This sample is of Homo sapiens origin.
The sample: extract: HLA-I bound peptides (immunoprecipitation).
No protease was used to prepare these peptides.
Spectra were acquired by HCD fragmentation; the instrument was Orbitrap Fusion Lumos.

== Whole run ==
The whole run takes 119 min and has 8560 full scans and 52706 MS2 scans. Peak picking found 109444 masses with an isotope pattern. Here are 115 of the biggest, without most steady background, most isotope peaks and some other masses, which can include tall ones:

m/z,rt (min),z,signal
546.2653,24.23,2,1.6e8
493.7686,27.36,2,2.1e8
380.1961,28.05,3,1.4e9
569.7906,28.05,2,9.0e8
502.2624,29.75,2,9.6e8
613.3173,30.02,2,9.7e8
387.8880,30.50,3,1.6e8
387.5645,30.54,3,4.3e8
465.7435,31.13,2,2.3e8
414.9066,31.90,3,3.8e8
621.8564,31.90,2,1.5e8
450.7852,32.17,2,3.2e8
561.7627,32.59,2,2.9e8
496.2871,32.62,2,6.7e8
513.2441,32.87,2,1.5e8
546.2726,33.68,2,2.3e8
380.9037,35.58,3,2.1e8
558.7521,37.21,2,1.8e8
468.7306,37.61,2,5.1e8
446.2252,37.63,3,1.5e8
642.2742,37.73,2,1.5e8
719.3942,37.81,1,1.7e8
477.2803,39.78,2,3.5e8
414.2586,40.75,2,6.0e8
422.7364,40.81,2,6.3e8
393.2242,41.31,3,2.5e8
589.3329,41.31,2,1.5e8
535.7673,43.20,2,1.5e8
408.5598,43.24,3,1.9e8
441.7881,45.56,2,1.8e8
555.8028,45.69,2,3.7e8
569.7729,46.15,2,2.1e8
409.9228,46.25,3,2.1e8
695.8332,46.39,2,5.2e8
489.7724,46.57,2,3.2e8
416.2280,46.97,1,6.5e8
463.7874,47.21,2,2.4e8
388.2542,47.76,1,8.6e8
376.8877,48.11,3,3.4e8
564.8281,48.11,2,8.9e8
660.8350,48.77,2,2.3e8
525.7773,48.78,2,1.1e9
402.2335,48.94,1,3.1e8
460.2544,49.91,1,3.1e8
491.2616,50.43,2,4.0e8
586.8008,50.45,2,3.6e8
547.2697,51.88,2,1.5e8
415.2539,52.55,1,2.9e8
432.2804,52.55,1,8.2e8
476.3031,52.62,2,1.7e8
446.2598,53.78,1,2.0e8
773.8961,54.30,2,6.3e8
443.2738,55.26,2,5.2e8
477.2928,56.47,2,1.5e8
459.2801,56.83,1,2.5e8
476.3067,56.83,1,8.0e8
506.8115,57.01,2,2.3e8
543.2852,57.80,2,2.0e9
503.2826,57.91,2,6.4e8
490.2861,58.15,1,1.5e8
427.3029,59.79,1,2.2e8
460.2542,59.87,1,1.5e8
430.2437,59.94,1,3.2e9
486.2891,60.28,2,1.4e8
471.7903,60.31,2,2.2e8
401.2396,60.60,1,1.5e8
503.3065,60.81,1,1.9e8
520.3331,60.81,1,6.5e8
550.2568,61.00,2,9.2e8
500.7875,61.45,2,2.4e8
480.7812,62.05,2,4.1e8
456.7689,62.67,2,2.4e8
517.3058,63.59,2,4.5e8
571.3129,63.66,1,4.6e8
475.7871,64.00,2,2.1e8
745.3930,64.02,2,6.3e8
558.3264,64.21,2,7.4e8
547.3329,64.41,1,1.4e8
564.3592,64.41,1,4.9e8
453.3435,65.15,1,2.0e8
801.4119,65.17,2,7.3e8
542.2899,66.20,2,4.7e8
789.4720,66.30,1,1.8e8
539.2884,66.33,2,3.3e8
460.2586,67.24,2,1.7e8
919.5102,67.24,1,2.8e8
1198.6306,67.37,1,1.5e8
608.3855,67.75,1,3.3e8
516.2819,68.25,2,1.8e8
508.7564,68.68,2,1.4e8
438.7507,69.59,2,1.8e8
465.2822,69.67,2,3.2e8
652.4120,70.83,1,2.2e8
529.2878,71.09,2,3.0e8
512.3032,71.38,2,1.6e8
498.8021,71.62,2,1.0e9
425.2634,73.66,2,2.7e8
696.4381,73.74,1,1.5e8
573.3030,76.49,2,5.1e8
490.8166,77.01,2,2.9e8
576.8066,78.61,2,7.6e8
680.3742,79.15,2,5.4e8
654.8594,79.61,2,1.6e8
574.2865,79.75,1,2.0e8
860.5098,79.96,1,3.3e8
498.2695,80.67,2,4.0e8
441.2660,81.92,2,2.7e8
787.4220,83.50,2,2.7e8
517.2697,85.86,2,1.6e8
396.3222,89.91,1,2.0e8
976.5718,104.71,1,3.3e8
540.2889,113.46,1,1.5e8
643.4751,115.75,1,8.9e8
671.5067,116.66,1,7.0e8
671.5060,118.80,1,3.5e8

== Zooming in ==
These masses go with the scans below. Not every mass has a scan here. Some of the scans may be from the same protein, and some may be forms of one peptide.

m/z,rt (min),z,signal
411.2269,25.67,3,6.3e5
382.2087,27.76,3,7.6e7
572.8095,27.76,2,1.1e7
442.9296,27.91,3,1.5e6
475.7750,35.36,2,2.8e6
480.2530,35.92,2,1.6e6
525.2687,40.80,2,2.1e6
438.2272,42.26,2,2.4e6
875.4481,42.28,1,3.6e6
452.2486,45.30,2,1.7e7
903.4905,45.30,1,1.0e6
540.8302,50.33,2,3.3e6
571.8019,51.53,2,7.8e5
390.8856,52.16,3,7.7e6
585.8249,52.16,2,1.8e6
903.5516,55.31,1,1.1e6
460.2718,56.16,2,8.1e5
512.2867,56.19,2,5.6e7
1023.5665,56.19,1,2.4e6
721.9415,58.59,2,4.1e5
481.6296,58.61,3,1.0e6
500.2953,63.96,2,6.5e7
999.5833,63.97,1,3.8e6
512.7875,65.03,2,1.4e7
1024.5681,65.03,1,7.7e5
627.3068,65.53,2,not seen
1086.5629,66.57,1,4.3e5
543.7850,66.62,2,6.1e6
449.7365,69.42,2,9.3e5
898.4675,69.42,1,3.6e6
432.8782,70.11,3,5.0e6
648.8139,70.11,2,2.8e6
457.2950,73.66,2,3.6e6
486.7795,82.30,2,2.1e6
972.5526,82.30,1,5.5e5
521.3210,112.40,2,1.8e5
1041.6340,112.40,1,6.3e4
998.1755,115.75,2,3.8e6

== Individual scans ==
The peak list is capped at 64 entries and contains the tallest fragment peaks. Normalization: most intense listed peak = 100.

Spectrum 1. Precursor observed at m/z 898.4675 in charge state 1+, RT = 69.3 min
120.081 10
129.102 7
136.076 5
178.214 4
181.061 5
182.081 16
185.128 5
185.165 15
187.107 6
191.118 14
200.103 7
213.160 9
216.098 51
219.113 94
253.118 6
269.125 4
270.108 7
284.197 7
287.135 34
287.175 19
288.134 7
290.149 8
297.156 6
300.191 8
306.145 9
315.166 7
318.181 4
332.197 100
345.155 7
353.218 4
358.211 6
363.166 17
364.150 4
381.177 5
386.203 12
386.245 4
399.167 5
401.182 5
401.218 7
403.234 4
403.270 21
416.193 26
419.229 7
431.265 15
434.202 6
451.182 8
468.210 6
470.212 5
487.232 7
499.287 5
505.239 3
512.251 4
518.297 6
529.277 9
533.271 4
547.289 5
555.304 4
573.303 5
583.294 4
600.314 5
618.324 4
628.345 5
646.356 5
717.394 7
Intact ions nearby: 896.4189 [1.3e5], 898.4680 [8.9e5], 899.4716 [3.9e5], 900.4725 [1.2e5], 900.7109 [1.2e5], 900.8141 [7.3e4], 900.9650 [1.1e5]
Peptide matches:
  FALVSQAY - 99%
Annotation: 120.081 = Imm-F, 136.076 = Imm-Y, 182.081 = y1, 185.128 = internal AL, 185.165 = internal LV-CO, 187.107 = internal VS, 191.118 = a2, 200.103 = internal QA, 213.160 = internal LV, 216.098 = internal SQ, 219.113 = b2, 253.118 = y2, 269.125 = internal SQA-H2O, 284.197 = internal ALV, 287.135 = internal SQA, 297.156 = internal VSQ-H2O, 300.191 = internal LVS, 315.166 = internal VSQ, 332.197 = b3, 363.166 = y3-H2O, 381.177 = y3, 386.203 = internal VSQA, 403.270 = a4, 431.265 = b4, 451.182 = y4-NH3, 468.210 = y4, 518.297 = b5, 628.345 = b6-H2O, 646.356 = b6, 717.394 = b7

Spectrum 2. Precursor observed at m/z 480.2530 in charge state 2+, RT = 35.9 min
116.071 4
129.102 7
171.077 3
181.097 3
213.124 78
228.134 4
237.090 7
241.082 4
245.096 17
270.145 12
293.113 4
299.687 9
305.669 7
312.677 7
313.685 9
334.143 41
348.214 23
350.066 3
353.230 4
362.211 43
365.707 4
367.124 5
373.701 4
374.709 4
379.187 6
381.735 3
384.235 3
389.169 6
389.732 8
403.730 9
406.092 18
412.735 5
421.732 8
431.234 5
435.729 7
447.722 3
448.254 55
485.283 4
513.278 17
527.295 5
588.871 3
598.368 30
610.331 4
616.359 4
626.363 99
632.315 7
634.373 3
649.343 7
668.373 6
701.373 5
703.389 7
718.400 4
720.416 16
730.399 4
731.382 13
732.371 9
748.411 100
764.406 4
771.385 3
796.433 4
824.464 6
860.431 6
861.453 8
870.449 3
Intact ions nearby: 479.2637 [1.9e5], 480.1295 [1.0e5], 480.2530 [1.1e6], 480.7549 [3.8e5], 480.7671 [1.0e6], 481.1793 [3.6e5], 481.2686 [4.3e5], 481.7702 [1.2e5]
Peptide matches:
  VQRELPM[Oxidation]A - 99%
Annotation: 228.134 = b2, 237.090 = y2, 270.145 = y3-CH4SO, 313.685 = b5²⁺, 334.143 = y3, 362.211 = b6²⁺, 384.235 = b3, 435.729 = b7²⁺, 448.254 = precursor-CH4SO²⁺, 485.283 = a4, 513.278 = b4, 527.295 = internal QREL, 598.368 = a5, 626.363 = b5, 668.373 = y6-CH4SO, 732.371 = y6, 796.433 = y7-CH4SO, 860.431 = y7, 870.449 = b7

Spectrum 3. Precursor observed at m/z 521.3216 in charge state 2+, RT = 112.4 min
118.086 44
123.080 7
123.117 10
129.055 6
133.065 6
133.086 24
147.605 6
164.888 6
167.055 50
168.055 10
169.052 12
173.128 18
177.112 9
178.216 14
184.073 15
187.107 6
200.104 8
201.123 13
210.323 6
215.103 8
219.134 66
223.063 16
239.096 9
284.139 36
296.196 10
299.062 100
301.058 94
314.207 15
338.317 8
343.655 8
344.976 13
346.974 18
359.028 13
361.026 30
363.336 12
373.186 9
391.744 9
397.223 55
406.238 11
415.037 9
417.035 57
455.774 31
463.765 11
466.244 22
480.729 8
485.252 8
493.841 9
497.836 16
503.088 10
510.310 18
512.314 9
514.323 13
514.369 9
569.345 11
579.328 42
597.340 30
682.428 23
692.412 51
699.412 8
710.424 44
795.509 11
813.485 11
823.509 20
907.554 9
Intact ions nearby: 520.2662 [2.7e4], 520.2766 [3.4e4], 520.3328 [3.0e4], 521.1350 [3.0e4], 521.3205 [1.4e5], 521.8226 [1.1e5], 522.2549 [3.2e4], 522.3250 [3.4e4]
Peptide matches:
  LPWISILTV - 99%
Annotation: 118.086 = y1, 201.123 = y2-H2O, 219.134 = y2, 314.207 = y3-H2O, 397.223 = b3, 510.310 = b4, 512.314 = precursor-H2O²⁺, 514.323 = y5-H2O, 569.345 = a5, 579.328 = b5-H2O, 597.340 = b5, 682.428 = a6, 692.412 = b6-H2O, 710.424 = b6, 795.509 = a7, 813.485 = y7-H2O, 823.509 = b7

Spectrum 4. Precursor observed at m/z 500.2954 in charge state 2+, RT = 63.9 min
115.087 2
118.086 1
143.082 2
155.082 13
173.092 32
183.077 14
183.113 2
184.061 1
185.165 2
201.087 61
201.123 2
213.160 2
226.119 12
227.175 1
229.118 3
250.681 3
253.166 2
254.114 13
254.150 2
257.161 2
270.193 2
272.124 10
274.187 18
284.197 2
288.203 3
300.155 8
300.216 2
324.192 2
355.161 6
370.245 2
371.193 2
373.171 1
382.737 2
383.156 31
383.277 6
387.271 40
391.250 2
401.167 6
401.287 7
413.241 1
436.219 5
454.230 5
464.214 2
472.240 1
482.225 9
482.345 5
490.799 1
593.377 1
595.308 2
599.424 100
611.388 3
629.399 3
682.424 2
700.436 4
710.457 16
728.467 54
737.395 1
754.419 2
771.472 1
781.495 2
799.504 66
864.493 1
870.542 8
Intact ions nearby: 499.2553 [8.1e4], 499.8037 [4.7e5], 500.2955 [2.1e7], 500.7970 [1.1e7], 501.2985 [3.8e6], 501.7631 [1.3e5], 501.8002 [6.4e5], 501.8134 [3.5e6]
Peptide matches:
  EAAEVILRV - 99%
Annotation: 115.087 = internal AA-CO, 118.086 = y1, 143.082 = internal AA, 173.092 = a2, 183.077 = b2-H2O, 185.165 = internal VI-CO, 201.087 = b2, 201.123 = internal EV-CO, 213.160 = internal VI, 227.175 = internal IL, 229.118 = internal EV, 250.681 = y4²⁺, 254.114 = b3-H2O, 257.161 = y2-NH3, 270.193 = internal LR, 272.124 = b3, 274.187 = y2, 300.155 = internal AEV, 300.216 = y5²⁺, 370.245 = y3-NH3, 371.193 = internal AAEV, 373.171 = a4, 383.156 = b4-H2O, 383.277 = internal ILR, 387.271 = y3, 391.250 = y7-H2O²⁺, 401.167 = b4, 413.241 = internal AEVI, 482.225 = b5-H2O, 482.345 = y4-H2O, 595.308 = b6-H2O, 599.424 = y5, 710.457 = y6-H2O, 728.467 = y6, 781.495 = y7-H2O, 799.504 = y7, 864.493 = b8-H2O, 870.542 = y8

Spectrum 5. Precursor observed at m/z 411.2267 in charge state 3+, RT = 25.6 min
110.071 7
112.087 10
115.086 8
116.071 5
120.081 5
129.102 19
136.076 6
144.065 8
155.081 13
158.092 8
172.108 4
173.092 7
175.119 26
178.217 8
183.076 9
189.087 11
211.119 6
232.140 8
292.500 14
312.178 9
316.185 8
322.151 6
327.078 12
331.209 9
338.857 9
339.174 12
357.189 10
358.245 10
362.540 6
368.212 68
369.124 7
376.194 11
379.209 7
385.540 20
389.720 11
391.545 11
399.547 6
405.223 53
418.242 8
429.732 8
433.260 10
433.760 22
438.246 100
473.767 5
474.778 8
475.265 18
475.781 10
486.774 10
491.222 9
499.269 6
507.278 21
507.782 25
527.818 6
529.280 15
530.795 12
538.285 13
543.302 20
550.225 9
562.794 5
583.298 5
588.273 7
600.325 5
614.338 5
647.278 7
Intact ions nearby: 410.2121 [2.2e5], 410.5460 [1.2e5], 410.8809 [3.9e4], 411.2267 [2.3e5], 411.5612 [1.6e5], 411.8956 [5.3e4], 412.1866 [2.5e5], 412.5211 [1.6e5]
Peptide matches:
  EARPFRGSVGR - 99%
Annotation: 112.087 = Imm-R-NH3, 120.081 = Imm-F, 158.092 = y1-NH3, 173.092 = a2, 175.119 = y1, 183.076 = b2-H2O, 232.140 = y2, 292.500 = y8³⁺, 316.185 = y6²⁺, 331.209 = y3, 339.174 = b3-H2O, 357.189 = b3, 368.212 = y10³⁺, 379.209 = b6²⁺, 389.720 = y7²⁺, 405.223 = precursor-H2O³⁺, 418.242 = y4, 429.732 = y8-NH3²⁺, 438.246 = y8²⁺, 475.265 = y5, 507.782 = y9-NH3²⁺, 529.280 = b10²⁺, 543.302 = y10-NH3²⁺, 583.298 = b5-H2O, 614.338 = y6-NH3

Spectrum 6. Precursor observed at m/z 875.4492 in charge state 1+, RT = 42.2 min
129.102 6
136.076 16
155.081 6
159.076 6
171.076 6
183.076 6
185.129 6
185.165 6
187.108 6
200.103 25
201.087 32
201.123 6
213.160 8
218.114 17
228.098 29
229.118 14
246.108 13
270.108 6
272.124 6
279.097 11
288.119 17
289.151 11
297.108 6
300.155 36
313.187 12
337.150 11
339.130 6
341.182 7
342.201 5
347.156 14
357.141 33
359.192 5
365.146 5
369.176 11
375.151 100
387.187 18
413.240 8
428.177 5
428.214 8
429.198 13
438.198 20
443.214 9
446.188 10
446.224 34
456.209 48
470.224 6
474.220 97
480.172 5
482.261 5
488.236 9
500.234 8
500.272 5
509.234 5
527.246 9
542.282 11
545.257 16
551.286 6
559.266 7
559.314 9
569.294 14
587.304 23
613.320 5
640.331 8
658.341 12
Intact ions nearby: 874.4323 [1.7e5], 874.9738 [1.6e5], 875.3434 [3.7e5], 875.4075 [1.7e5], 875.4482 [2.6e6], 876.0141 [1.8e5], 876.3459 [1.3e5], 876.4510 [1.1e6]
Peptide matches:
  SSAEVIAQA - 99%
Annotation: 159.076 = internal SA, 183.076 = internal AE-H2O, 185.129 = internal IA, 185.165 = internal VI-CO, 200.103 = y2-H2O, 201.087 = internal AE, 201.123 = internal EV-CO, 213.160 = internal VI, 218.114 = y2, 229.118 = internal EV, 246.108 = b3, 270.108 = internal SAE-H2O, 288.119 = internal SAE, 289.151 = y3, 300.155 = internal AEV, 313.187 = internal IAQ, 342.201 = internal EVI, 347.156 = a4, 357.141 = b4-H2O, 375.151 = b4, 387.187 = internal SAEV, 413.240 = internal AEVI, 446.224 = a5, 456.209 = b5-H2O, 474.220 = b5, 569.294 = b6-H2O, 587.304 = b6, 613.320 = y6-NH3, 640.331 = b7-H2O, 658.341 = b7

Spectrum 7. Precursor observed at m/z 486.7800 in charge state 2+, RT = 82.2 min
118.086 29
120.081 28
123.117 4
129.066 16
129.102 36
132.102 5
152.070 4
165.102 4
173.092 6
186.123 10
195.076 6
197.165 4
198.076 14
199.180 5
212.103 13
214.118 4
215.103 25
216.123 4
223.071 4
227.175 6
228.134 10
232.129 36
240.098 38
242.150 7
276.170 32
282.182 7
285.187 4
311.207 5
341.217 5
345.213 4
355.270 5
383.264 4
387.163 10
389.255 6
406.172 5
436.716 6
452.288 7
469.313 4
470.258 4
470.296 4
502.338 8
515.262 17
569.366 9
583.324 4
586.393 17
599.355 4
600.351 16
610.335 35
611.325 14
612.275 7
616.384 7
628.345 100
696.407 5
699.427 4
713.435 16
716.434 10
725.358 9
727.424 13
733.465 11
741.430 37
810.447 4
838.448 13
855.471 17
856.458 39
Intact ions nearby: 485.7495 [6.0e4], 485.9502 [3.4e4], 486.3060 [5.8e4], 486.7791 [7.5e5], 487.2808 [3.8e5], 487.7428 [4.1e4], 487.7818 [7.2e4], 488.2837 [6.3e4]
Peptide matches:
  [Gln->pyro-Glu]-QQFKILNV - 99%
Annotation: 118.086 = y1, 120.081 = Imm-F, 199.180 = internal IL-CO, 212.103 = a2, 214.118 = y2-H2O, 215.103 = y2-NH3, 223.071 = b2-NH3, 227.175 = internal IL, 228.134 = internal LN, 232.129 = y2, 240.098 = b2, 276.170 = internal FK, 285.187 = y5-NH3²⁺, 341.217 = internal ILN, 345.213 = y3, 355.270 = internal KIL, 387.163 = b3, 389.255 = internal FKI, 469.313 = internal KILN, 502.338 = internal FKIL, 515.262 = b4, 569.366 = y5-NH3, 586.393 = y5, 600.351 = a5, 610.335 = b5-H2O, 628.345 = b5, 713.435 = a6, 716.434 = y6-NH3, 733.465 = y6, 741.430 = b6, 838.448 = b7-NH3, 855.471 = b7

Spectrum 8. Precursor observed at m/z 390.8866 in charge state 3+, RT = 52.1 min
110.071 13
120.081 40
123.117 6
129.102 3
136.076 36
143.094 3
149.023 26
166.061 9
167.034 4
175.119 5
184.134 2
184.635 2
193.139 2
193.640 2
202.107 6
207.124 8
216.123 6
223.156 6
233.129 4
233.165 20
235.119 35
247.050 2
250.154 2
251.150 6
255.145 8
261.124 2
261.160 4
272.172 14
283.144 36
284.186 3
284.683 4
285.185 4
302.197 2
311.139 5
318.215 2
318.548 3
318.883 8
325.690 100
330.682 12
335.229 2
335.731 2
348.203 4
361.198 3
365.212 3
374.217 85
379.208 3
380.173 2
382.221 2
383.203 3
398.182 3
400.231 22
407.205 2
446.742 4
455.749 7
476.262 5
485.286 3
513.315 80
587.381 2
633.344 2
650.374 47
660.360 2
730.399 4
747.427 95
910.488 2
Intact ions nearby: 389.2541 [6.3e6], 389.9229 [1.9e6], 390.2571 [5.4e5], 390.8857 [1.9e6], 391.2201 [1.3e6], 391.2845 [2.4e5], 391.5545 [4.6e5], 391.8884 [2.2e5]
Peptide matches:
  IFYPHLQPR - 99%
Annotation: 110.071 = Imm-H, 120.081 = Imm-F, 136.076 = Imm-Y, 175.119 = y1, 207.124 = internal PH-CO, 223.156 = internal HL-CO, 233.129 = internal YP-CO, 233.165 = a2, 235.119 = internal PH, 251.150 = internal HL, 255.145 = y2-NH3, 261.124 = internal YP, 261.160 = b2, 272.172 = y2, 283.144 = internal FY-CO, 311.139 = internal FY, 325.690 = y5²⁺, 348.203 = internal PHL, 374.217 = y6²⁺, 379.208 = internal HLQ, 382.221 = y3-H2O, 383.203 = y3-NH3, 398.182 = internal YPH, 400.231 = y3, 455.749 = y7²⁺, 476.262 = internal PHLQ, 513.315 = y4, 633.344 = y5-NH3, 650.374 = y5, 730.399 = y6-NH3, 747.427 = y6, 910.488 = y7

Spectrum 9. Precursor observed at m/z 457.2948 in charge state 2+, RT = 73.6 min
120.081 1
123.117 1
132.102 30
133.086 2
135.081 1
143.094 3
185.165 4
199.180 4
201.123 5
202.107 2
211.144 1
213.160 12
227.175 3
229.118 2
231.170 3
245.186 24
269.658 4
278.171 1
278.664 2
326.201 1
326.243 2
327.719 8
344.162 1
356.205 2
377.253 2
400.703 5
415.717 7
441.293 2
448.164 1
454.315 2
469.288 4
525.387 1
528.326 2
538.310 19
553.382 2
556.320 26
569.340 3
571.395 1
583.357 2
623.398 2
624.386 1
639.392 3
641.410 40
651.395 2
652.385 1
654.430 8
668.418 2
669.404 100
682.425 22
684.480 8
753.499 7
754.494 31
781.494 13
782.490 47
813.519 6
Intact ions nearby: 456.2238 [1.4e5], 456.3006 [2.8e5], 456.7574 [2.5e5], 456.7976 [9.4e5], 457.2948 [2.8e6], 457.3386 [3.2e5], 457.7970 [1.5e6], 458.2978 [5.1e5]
Peptide matches:
  RQAISLLI - 80%
  AQRLSLLL - 10%
Different peptides fit this precursor.
Annotation for the leading candidate: 132.102 = y1, 201.123 = internal IS, 227.175 = y2-H2O, 245.186 = y2, 269.658 = b5-H2O²⁺, 278.664 = b5²⁺, 326.201 = b6-H2O²⁺, 356.205 = b3, 441.293 = a4, 469.288 = b4, 528.326 = a5, 538.310 = b5-H2O, 556.320 = b5, 641.410 = a6, 651.395 = b6-H2O, 669.404 = b6, 754.494 = a7, 782.490 = b7

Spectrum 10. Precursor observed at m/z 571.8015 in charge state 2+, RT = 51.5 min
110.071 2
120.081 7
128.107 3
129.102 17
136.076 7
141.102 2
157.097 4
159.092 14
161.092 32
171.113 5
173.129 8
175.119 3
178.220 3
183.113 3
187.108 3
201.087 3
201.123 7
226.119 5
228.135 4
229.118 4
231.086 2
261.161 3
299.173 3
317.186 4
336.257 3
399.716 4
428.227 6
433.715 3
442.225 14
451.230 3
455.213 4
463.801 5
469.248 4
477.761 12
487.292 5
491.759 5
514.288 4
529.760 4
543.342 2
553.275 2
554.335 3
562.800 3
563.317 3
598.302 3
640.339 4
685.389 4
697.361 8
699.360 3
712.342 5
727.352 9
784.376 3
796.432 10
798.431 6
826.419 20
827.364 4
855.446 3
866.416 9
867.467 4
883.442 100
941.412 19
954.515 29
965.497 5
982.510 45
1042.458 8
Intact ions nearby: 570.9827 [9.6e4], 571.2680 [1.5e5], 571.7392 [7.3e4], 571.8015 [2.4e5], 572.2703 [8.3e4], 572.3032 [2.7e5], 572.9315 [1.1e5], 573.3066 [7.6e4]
Peptide matches:
  WPRESAVGVAA - 99%
Annotation: 129.102 = internal VG-CO, 157.097 = internal VG, 159.092 = Imm-W, 161.092 = y2, 171.113 = internal AV, 228.135 = internal AVG, 299.173 = y4-H2O, 317.186 = y4, 433.715 = b8-NH3²⁺, 442.225 = b8²⁺, 487.292 = y6, 491.759 = b9²⁺, 562.800 = precursor-H2O²⁺, 640.339 = internal PRESAV, 699.360 = a6, 727.352 = b6, 798.431 = a7, 826.419 = b7, 855.446 = a8, 866.416 = b8-NH3, 883.442 = b8, 954.515 = a9, 982.510 = b9
Probable second peptide in the scan: VTNDNFREF (2+, m/z 571.27): 201.123 = b2, 451.230 = y3, 598.302 = y4, 712.342 = y5, 827.364 = y6, 941.412 = y7, 1042.458 = y8

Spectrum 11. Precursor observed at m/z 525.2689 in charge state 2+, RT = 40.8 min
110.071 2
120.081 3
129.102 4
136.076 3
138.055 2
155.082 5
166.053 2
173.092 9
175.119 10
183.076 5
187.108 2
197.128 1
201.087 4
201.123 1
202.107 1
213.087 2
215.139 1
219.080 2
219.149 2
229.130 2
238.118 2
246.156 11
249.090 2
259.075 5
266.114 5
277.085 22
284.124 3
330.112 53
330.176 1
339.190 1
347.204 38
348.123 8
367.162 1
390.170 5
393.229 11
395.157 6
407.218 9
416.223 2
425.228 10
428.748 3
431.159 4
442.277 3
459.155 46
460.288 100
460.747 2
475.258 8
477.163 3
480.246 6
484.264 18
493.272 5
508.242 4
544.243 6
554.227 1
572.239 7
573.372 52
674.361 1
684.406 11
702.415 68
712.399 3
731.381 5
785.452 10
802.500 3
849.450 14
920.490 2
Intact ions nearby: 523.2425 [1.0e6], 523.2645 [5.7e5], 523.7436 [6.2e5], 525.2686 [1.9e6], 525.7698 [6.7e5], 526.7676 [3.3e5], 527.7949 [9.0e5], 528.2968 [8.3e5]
Peptide matches:
  EAM[Oxidation]EILTAR - 99%
Annotation: 173.092 = a2, 175.119 = y1, 183.076 = b2-H2O, 197.128 = internal LT-H2O, 201.087 = b2, 215.139 = internal LT, 219.080 = internal AM[Oxidation], 229.130 = y2-NH3, 246.156 = y2, 249.090 = internal M[Oxidation]E-CO, 259.075 = internal M[Oxidation]E-H2O, 277.085 = internal M[Oxidation]E, 284.124 = b3-CH4SO, 330.112 = b3-H2O, 330.176 = y3-NH3, 347.204 = y3, 348.123 = b3, 390.170 = internal M[Oxidation]EI, 393.229 = y7-CH4SO²⁺, 416.223 = y7-H2O²⁺, 425.228 = y7²⁺, 428.748 = y8-CH4SO²⁺, 442.277 = y4-H2O, 459.155 = b4-H2O, 460.288 = y4, 460.747 = y8²⁺, 477.163 = b4, 493.272 = precursor-CH4SO²⁺, 572.239 = b5-H2O, 573.372 = y5, 684.406 = y6-H2O, 702.415 = y6, 785.452 = y7-CH4SO, 849.450 = y7, 920.490 = y8

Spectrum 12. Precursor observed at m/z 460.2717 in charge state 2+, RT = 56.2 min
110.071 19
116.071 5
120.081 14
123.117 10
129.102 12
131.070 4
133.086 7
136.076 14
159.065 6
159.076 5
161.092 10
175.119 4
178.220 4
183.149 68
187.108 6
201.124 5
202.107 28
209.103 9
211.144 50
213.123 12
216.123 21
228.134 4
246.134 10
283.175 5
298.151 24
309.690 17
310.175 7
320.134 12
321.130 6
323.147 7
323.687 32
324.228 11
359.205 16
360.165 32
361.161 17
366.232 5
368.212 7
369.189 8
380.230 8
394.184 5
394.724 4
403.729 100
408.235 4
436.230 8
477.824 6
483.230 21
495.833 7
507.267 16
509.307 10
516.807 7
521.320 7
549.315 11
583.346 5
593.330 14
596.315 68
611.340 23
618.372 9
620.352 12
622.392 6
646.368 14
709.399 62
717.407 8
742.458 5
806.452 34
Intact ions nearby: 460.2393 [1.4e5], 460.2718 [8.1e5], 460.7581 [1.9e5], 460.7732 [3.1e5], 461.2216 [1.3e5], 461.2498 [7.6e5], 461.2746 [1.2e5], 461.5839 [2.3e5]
Peptide matches:
  LPLLNAHAA - 99%
Annotation: 110.071 = Imm-H, 161.092 = y2, 183.149 = a2, 209.103 = internal AH, 211.144 = b2, 228.134 = internal LN, 298.151 = y3, 323.147 = internal NAH, 324.228 = b3, 369.189 = y4, 380.230 = b7²⁺, 394.184 = internal NAHA, 403.729 = y8²⁺, 436.230 = internal LNAH, 483.230 = y5, 509.307 = internal PLLNA, 596.315 = y6, 622.392 = b6, 646.368 = internal PLLNAH, 709.399 = y7, 806.452 = y8

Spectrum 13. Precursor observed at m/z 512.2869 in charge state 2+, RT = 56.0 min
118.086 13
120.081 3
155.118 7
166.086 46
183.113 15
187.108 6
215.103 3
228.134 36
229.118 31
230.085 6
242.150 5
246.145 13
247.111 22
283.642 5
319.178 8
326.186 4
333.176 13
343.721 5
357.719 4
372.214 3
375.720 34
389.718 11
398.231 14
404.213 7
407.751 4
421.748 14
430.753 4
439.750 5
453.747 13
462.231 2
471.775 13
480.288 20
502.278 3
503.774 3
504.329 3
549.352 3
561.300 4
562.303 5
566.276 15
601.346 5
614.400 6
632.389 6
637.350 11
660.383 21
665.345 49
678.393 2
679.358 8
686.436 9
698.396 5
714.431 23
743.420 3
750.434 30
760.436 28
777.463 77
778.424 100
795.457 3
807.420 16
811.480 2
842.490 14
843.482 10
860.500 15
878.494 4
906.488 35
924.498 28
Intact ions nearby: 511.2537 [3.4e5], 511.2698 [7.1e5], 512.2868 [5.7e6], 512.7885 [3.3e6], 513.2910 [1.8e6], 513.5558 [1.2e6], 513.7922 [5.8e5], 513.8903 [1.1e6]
Peptide matches:
  VM[Oxidation]YRVIQV - 99%
Annotation: 118.086 = y1, 183.113 = b2-CH4SO, 228.134 = y2-H2O, 229.118 = y2-NH3, 242.150 = internal IQ, 246.145 = y2, 247.111 = b2, 283.642 = b4²⁺, 333.176 = b5²⁺, 389.718 = b6²⁺, 453.747 = b7²⁺, 480.288 = precursor-CH4SO²⁺, 502.278 = b4-CH4SO, 503.774 = precursor-NH3²⁺, 566.276 = b4, 601.346 = b5-CH4SO, 614.400 = y5, 637.350 = a5, 665.345 = b5, 714.431 = b6-CH4SO, 750.434 = a6, 760.436 = y6-NH3, 777.463 = y6, 778.424 = b6, 842.490 = b7-CH4SO, 860.500 = y7-CH4SO, 878.494 = a7, 906.488 = b7, 924.498 = y7

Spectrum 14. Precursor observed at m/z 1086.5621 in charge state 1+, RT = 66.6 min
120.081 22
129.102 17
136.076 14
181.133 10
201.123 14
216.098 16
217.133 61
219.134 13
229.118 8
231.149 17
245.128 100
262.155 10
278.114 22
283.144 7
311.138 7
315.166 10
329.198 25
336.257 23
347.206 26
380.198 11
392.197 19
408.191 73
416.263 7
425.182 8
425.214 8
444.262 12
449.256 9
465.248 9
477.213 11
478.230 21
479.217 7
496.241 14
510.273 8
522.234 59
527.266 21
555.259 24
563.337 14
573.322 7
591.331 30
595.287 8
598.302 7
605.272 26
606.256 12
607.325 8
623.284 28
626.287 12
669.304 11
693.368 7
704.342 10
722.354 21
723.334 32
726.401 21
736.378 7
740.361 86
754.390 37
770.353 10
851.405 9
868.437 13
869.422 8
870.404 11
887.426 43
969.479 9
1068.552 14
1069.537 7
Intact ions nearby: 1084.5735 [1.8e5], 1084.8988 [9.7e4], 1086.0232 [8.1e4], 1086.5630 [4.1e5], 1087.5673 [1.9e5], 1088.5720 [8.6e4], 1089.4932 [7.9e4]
Peptide matches:
  KAFPFYNTV - 99%
Annotation: 120.081 = Imm-F, 136.076 = Imm-Y, 201.123 = y2-H2O, 219.134 = y2, 315.166 = y3-H2O, 347.206 = b3, 392.197 = internal FPF, 408.191 = internal PFY, 416.263 = a4, 425.182 = internal FYN, 444.262 = b4, 478.230 = y4-H2O, 479.217 = y4-NH3, 496.241 = y4, 522.234 = internal PFYN, 555.259 = internal FPFY, 563.337 = a5, 573.322 = b5-H2O, 591.331 = b5, 623.284 = internal PFYNT, 626.287 = y5-NH3, 722.354 = y6-H2O, 723.334 = y6-NH3, 726.401 = a6, 736.378 = b6-H2O, 740.361 = y6, 754.390 = b6, 851.405 = b7-NH3, 868.437 = b7, 869.422 = y7-H2O, 870.404 = y7-NH3, 887.426 = y7, 969.479 = b8, 1068.552 = precursor-H2O, 1069.537 = precursor-NH3

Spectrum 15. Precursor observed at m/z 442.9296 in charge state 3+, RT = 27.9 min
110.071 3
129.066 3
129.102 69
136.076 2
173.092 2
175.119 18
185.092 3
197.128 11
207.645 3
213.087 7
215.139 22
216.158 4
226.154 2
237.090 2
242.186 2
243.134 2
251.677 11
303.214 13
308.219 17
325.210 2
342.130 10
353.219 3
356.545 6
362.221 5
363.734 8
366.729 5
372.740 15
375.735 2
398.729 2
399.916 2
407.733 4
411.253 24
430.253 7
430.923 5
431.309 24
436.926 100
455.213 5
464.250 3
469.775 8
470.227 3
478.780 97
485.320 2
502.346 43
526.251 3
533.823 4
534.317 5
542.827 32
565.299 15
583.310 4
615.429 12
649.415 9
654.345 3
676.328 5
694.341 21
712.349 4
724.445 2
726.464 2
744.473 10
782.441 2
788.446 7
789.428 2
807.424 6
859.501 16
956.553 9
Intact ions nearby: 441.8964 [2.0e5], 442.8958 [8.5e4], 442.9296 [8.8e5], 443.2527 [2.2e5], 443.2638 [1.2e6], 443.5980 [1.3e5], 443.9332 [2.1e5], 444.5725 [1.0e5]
Peptide matches:
  EIKPDELAKKR - 99%
Annotation: 175.119 = y1, 185.092 = internal PD-CO, 207.645 = y3-NH3²⁺, 213.087 = internal PD, 215.139 = a2, 216.158 = y3²⁺, 226.154 = internal KP, 242.186 = internal IK, 243.134 = b2, 251.677 = y4²⁺, 303.214 = y2, 308.219 = y5²⁺, 342.130 = internal PDE, 353.219 = b3-H2O, 362.221 = y9³⁺, 363.734 = y6-H2O²⁺, 372.740 = y6²⁺, 399.916 = y10³⁺, 430.253 = y7²⁺, 431.309 = y3, 436.926 = precursor-H2O³⁺, 455.213 = internal PDEL, 469.775 = y8-H2O²⁺, 470.227 = internal KPDE, 478.780 = y8²⁺, 485.320 = y4-NH3, 502.346 = y4, 526.251 = internal PDELA, 533.823 = y9-H2O²⁺, 534.317 = y9-NH3²⁺, 542.827 = y9²⁺, 565.299 = b5-H2O, 583.310 = b5, 615.429 = y5, 654.345 = internal PDELAK, 694.341 = b6-H2O, 712.349 = b6, 726.464 = y6-H2O, 744.473 = y6, 807.424 = b7-H2O, 859.501 = y7, 956.553 = y8

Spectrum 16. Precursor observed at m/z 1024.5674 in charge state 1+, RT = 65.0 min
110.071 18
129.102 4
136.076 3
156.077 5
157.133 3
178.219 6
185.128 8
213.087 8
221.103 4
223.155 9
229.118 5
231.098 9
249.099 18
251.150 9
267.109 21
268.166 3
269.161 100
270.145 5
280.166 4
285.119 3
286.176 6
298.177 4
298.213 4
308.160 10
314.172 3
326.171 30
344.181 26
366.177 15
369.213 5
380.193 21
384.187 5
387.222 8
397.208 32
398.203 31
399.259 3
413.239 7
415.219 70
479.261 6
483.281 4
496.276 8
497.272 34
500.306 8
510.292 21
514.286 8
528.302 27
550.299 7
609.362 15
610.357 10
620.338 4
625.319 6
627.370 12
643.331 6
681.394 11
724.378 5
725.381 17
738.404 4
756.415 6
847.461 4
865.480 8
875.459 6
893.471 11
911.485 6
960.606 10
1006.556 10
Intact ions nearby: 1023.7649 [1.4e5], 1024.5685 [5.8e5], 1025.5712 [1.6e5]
Peptide matches:
  ETIAIVEHI - 99%
Annotation: 110.071 = Imm-H, 157.133 = internal IA-CO, 185.128 = internal IA, 229.118 = internal VE, 231.098 = b2, 249.099 = internal EH-H2O, 251.150 = y2-H2O, 267.109 = internal EH, 268.166 = internal TIA-H2O, 269.161 = y2, 286.176 = internal TIA, 298.213 = internal IAI, 344.181 = b3, 366.177 = internal VEH, 380.193 = y3-H2O, 387.222 = a4, 397.208 = b4-H2O, 398.203 = y3, 399.259 = internal TIAI, 413.239 = internal AIVE, 415.219 = b4, 479.261 = y4-H2O, 497.272 = y4, 500.306 = a5, 510.292 = b5-H2O, 528.302 = b5, 609.362 = b6-H2O, 610.357 = y5, 627.370 = b6, 681.394 = y6, 738.404 = b7-H2O, 756.415 = b7, 865.480 = a8, 875.459 = b8-H2O, 893.471 = b8, 1006.556 = precursor-H2O

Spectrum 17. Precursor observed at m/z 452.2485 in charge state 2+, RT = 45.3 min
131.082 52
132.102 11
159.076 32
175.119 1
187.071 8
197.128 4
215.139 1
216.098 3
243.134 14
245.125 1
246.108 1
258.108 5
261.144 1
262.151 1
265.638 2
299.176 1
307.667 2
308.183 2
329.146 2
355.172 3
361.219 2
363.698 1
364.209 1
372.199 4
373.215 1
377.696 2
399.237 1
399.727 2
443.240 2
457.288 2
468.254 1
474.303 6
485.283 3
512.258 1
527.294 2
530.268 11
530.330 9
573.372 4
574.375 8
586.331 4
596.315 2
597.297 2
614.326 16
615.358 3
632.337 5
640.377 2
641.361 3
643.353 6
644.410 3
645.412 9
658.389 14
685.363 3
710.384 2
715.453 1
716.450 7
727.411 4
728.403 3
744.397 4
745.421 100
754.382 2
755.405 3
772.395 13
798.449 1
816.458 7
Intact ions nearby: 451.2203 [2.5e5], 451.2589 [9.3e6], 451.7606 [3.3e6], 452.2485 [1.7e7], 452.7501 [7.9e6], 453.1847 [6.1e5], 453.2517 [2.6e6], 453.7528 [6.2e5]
Peptide matches:
  SASQRIEL - 98%
Annotation: 131.082 = a2, 132.102 = y1, 159.076 = b2, 216.098 = internal SQ, 243.134 = y2-H2O, 246.108 = b3, 261.144 = y2, 265.638 = b5²⁺, 364.209 = y6-H2O²⁺, 372.199 = internal SQR, 373.215 = y6²⁺, 377.696 = b7-H2O²⁺, 399.237 = internal RIE, 399.727 = y7-H2O²⁺, 443.240 = precursor-H2O²⁺, 485.283 = internal SQRI, 512.258 = b5-H2O, 527.294 = internal QRIE, 530.268 = b5, 530.330 = y4, 615.358 = a6, 640.377 = y5-H2O, 641.361 = y5-NH3, 643.353 = b6, 658.389 = y5, 727.411 = y6-H2O, 744.397 = a7, 745.421 = y6, 754.382 = b7-H2O, 772.395 = b7, 798.449 = y7-H2O, 816.458 = y7
Probable second peptide in the scan: DAAAVLVSR (2+, m/z 451.26): 175.119 = y1, 187.071 = b2, 258.108 = b3, 262.151 = y2, 329.146 = b4, 361.219 = y3, 474.303 = y4, 573.372 = y5, 644.410 = y6

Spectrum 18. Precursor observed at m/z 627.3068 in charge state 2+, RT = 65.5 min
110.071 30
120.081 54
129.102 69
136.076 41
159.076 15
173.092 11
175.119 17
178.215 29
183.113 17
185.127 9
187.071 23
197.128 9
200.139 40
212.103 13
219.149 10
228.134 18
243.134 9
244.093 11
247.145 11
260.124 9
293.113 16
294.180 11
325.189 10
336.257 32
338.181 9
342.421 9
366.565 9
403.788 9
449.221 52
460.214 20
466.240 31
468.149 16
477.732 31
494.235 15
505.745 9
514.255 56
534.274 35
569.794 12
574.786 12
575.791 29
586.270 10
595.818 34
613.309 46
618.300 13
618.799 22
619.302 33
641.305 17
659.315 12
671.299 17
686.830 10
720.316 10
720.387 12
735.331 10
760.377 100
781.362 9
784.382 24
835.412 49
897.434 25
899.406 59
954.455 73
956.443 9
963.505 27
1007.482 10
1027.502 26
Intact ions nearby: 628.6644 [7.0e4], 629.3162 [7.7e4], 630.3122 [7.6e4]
Peptide matches:
  DALGHFFQYR - 99%
Annotation: 110.071 = Imm-H, 120.081 = Imm-F, 136.076 = Imm-Y, 159.076 = a2, 175.119 = y1, 185.127 = internal AL, 187.071 = b2, 338.181 = y2, 449.221 = y6²⁺, 466.240 = y3, 477.732 = y7²⁺, 494.235 = b5, 534.274 = y8²⁺, 569.794 = y9²⁺, 613.309 = y4, 618.300 = precursor-H2O²⁺, 641.305 = b6, 760.377 = y5, 897.434 = y6, 899.406 = b8-NH3, 954.455 = y7

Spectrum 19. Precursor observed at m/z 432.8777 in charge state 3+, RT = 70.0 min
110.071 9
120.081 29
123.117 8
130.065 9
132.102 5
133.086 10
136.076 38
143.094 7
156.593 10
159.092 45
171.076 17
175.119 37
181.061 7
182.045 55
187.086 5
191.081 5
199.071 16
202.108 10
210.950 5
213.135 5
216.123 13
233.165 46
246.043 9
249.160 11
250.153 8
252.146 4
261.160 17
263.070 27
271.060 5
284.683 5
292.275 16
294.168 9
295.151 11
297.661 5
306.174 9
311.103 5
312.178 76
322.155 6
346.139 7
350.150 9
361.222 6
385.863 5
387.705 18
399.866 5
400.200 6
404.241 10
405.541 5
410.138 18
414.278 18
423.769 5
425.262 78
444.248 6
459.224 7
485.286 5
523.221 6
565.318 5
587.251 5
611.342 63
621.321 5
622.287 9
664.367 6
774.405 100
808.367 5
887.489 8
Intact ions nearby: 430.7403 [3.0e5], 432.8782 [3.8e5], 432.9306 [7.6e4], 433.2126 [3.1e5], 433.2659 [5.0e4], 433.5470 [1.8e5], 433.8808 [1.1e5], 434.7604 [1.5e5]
Peptide matches:
  DM[Oxidation]FIYWIHR - 99%
Annotation: 110.071 = Imm-H, 120.081 = Imm-F, 136.076 = Imm-Y, 156.593 = y2²⁺, 159.092 = Imm-W, 175.119 = y1, 199.071 = b2-CH4SO, 213.135 = y3²⁺, 233.165 = internal FI-CO, 261.160 = internal FI, 263.070 = b2, 294.168 = y2-H2O, 295.151 = y2-NH3, 297.661 = y4-NH3²⁺, 306.174 = y4²⁺, 312.178 = y2, 322.155 = internal YW-CO, 346.139 = b3-CH4SO, 350.150 = internal YW, 387.705 = y5²⁺, 410.138 = b3, 425.262 = y3, 444.248 = y6²⁺, 459.224 = b4-CH4SO, 523.221 = b4, 611.342 = y4, 622.287 = b5-CH4SO, 774.405 = y5, 808.367 = b6-CH4SO, 887.489 = y6

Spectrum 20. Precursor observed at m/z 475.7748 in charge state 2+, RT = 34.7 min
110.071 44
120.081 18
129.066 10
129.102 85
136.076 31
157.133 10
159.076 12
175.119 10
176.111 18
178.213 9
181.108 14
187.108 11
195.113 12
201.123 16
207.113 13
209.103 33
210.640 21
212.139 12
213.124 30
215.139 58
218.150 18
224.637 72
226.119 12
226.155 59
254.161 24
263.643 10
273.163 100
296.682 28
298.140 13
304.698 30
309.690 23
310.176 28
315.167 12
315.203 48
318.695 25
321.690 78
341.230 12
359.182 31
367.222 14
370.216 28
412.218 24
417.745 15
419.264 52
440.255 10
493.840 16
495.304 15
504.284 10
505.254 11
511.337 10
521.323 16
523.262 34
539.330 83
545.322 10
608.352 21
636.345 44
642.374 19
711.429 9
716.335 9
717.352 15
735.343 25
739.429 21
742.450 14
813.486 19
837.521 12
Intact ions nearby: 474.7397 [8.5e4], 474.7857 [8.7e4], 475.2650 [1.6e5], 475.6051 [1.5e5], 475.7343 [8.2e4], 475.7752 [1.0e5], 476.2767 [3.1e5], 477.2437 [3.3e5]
Peptide matches:
  HALSNLPKA - 98%
Annotation: 110.071 = Imm-H, 181.108 = a2, 201.123 = y2-NH3, 209.103 = b2, 218.150 = y2, 315.203 = y3, 505.254 = b5-H2O, 523.262 = b5, 608.352 = a6, 636.345 = b6, 742.450 = y7, 813.486 = y8

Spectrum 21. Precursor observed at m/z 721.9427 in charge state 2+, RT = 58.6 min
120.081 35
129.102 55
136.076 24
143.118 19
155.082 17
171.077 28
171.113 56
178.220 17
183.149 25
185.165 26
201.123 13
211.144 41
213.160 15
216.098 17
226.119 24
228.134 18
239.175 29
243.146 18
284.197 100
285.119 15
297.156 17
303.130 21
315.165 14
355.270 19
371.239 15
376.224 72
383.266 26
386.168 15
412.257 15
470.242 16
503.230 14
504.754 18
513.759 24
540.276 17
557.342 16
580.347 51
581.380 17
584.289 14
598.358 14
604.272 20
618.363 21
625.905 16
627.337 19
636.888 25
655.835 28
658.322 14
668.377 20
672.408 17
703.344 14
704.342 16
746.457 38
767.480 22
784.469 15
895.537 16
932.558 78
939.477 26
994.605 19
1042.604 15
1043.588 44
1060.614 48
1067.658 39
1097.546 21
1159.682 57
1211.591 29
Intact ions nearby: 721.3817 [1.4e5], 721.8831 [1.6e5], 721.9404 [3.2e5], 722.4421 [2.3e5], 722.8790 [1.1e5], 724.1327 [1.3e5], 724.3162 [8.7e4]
Peptide matches:
  VAIVQSVKNKPLF - 99%
Annotation: 120.081 = Imm-F, 143.118 = a2, 171.113 = b2, 183.149 = internal PL-CO, 185.165 = internal IV-CO, 211.144 = internal PL, 213.160 = internal IV, 216.098 = internal QS, 228.134 = internal VQ, 243.146 = internal KN, 284.197 = b3, 297.156 = internal VQS-H2O, 315.165 = internal VQS, 355.270 = a4, 371.239 = internal KNK, 376.224 = y3, 383.266 = b4, 412.257 = internal AIVQ, 580.347 = y10²⁺, 598.358 = b6, 618.363 = y5, 636.888 = y11²⁺, 672.408 = y12²⁺, 746.457 = y6, 932.558 = y8, 1042.604 = y9-H2O, 1043.588 = y9-NH3, 1060.614 = y9, 1067.658 = b10, 1159.682 = y10

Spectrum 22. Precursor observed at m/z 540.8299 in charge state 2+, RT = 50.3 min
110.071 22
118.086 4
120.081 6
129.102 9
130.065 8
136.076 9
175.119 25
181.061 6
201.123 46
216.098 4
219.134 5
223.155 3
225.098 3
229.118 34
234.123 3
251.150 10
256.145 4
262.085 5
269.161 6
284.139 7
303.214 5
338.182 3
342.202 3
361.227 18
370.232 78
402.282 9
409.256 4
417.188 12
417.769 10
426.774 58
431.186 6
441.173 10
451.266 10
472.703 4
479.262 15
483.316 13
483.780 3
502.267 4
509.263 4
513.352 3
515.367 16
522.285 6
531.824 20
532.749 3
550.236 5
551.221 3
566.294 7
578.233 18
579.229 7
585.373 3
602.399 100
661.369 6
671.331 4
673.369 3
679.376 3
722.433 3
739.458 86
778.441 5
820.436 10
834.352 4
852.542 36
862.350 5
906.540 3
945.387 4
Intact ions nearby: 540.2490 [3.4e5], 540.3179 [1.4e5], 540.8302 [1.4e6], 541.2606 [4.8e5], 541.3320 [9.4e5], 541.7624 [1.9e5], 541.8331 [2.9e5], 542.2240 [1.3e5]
Peptide matches:
  DILHSIVKR - 99%
Annotation: 110.071 = Imm-H, 175.119 = y1, 201.123 = a2, 223.155 = internal LH-CO, 225.098 = internal HS, 229.118 = b2, 251.150 = internal LH, 303.214 = y2, 338.182 = internal LHS, 342.202 = b3, 361.227 = y6-H2O²⁺, 370.232 = y6²⁺, 402.282 = y3, 417.769 = y7-H2O²⁺, 426.774 = y7²⁺, 451.266 = a4, 479.262 = b4, 483.316 = y8²⁺, 515.367 = y4, 531.824 = precursor-H2O²⁺, 566.294 = b5, 585.373 = y5-NH3, 602.399 = y5, 661.369 = b6-H2O, 679.376 = b6, 722.433 = y6-NH3, 739.458 = y6, 778.441 = b7, 852.542 = y7, 906.540 = b8

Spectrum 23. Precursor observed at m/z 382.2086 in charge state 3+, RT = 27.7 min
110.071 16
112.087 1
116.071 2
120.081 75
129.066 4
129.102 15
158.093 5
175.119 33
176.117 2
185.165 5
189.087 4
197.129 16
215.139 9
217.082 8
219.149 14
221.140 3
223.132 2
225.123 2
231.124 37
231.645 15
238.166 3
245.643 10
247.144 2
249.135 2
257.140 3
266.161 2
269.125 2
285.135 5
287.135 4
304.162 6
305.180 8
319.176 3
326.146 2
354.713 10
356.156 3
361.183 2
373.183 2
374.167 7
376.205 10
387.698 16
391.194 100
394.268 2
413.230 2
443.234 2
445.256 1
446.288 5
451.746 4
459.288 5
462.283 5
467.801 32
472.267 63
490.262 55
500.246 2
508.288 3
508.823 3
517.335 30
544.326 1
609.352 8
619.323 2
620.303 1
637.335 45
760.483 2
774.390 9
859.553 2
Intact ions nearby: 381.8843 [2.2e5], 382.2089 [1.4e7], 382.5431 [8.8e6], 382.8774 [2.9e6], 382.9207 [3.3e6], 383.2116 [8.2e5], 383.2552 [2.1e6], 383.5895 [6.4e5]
Peptide matches:
  EIKHFVSER - 99%
Annotation: 110.071 = Imm-H, 112.087 = Imm-R-NH3, 120.081 = Imm-F, 158.093 = y1-NH3, 175.119 = y1, 189.087 = internal SE-CO, 215.139 = a2, 217.082 = internal SE, 219.149 = internal FV-CO, 225.123 = b2-H2O, 238.166 = internal KH-CO, 245.643 = b4-H2O²⁺, 247.144 = internal FV, 257.140 = internal HF-CO, 266.161 = internal KH, 285.135 = internal HF, 287.135 = y2-NH3, 304.162 = y2, 319.176 = b5-H2O²⁺, 373.183 = y3-H2O, 374.167 = y3-NH3, 376.205 = precursor-H2O³⁺, 387.698 = y6²⁺, 391.194 = y3, 413.230 = internal KHF, 443.234 = y7-NH3²⁺, 451.746 = y7²⁺, 490.262 = y4, 508.288 = b4, 619.323 = y5-H2O, 620.303 = y5-NH3, 637.335 = y5, 774.390 = y6

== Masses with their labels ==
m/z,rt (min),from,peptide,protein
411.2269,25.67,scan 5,EARPFRGSVGR,SPATS2L
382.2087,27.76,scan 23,EIKHFVSER,SPATS2L
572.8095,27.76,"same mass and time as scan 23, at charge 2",EIKHFVSER,SPATS2L
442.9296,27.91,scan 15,EIKPDELAKKR,SPATS2L
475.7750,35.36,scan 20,HALSNLPKA,PSMD11
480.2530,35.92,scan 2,VQRELPM[Oxidation]A,NAIP
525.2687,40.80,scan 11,EAM[Oxidation]EILTAR,SPATS2L
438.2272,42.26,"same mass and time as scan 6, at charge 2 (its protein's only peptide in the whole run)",SSAEVIAQA,DPYSL2 (rests on one peptide)
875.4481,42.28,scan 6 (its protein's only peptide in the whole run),SSAEVIAQA,DPYSL2 (rests on one peptide)
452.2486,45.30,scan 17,SASQRIEL,NAIP
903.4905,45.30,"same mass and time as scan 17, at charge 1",SASQRIEL,NAIP
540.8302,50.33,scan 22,DILHSIVKR,PSMD11
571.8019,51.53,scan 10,WPRESAVGVAA,NAIP
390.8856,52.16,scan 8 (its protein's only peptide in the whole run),IFYPHLQPR,SNX24 (rests on one peptide)
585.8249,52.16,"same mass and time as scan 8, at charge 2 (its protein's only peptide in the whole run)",IFYPHLQPR,SNX24 (rests on one peptide)
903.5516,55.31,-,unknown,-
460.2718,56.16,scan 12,LPLLNAHAA,SPATS2L
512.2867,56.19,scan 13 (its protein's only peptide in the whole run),VM[Oxidation]YRVIQV,USF1 (rests on one peptide)
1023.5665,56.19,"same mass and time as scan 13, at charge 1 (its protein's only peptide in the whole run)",VM[Oxidation]YRVIQV,USF1 (rests on one peptide)
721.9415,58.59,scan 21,VAIVQSVKNKPLF,ANXA6
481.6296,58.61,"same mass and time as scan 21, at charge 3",VAIVQSVKNKPLF,ANXA6
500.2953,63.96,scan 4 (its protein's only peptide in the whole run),EAAEVILRV,CCT2 (rests on one peptide)
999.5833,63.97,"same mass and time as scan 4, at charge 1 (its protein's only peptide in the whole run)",EAAEVILRV,CCT2 (rests on one peptide)
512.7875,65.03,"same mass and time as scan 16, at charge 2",ETIAIVEHI,PLPBP
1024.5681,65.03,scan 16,ETIAIVEHI,PLPBP
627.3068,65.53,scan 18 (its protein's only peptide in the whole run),DALGHFFQYR,PIAS3 (rests on one peptide)
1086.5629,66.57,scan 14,KAFPFYNTV,NAIP
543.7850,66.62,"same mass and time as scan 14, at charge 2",KAFPFYNTV,NAIP
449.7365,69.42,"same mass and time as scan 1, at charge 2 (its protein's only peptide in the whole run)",FALVSQAY,COPS8 (rests on one peptide)
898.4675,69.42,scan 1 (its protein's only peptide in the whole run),FALVSQAY,COPS8 (rests on one peptide)
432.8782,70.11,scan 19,DM[Oxidation]FIYWIHR,SC5D
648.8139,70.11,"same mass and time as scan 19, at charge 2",DM[Oxidation]FIYWIHR,SC5D
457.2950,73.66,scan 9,RQAISLLI (uncertain),"SC5D, if the peptide is right"
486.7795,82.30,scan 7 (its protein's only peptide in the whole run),[Gln->pyro-Glu]-QQFKILNV,UPF2 (rests on one peptide)
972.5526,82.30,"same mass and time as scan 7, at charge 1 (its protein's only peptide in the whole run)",[Gln->pyro-Glu]-QQFKILNV,UPF2 (rests on one peptide)
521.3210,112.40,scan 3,LPWISILTV,SC5D
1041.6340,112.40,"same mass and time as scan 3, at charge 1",LPWISILTV,SC5D
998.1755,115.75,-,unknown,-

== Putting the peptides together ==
- Scans 2, 10, 14 and 17: 4 peptides of Baculoviral IAP repeat-containing protein 1 (NAIP, Q13075). These scans cover residues 259-266, 288-298, 600-608 and 1025-1032 of its 1403 residues.
- Scans 3 and 19: 2 peptides of Lathosterol oxidase (SC5D, O75845). These scans cover residues 84-92 and 131-139 of its 299 residues. Scan 9 may belong here too.
- Scans 5, 11, 12, 15 and 23: 5 peptides of SPATS2-like protein (SPATS2L, Q9NUQ6). These scans cover residues 207-217, 281-289, 317-325, 371-379 and 519-529 of its 558 residues.
- Scans 20 and 22: 2 peptides of 26S proteasome non-ATPase regulatory subunit 11 (PSMD11, O00231). These scans cover residues 25-33 and 178-186 of its 422 residues.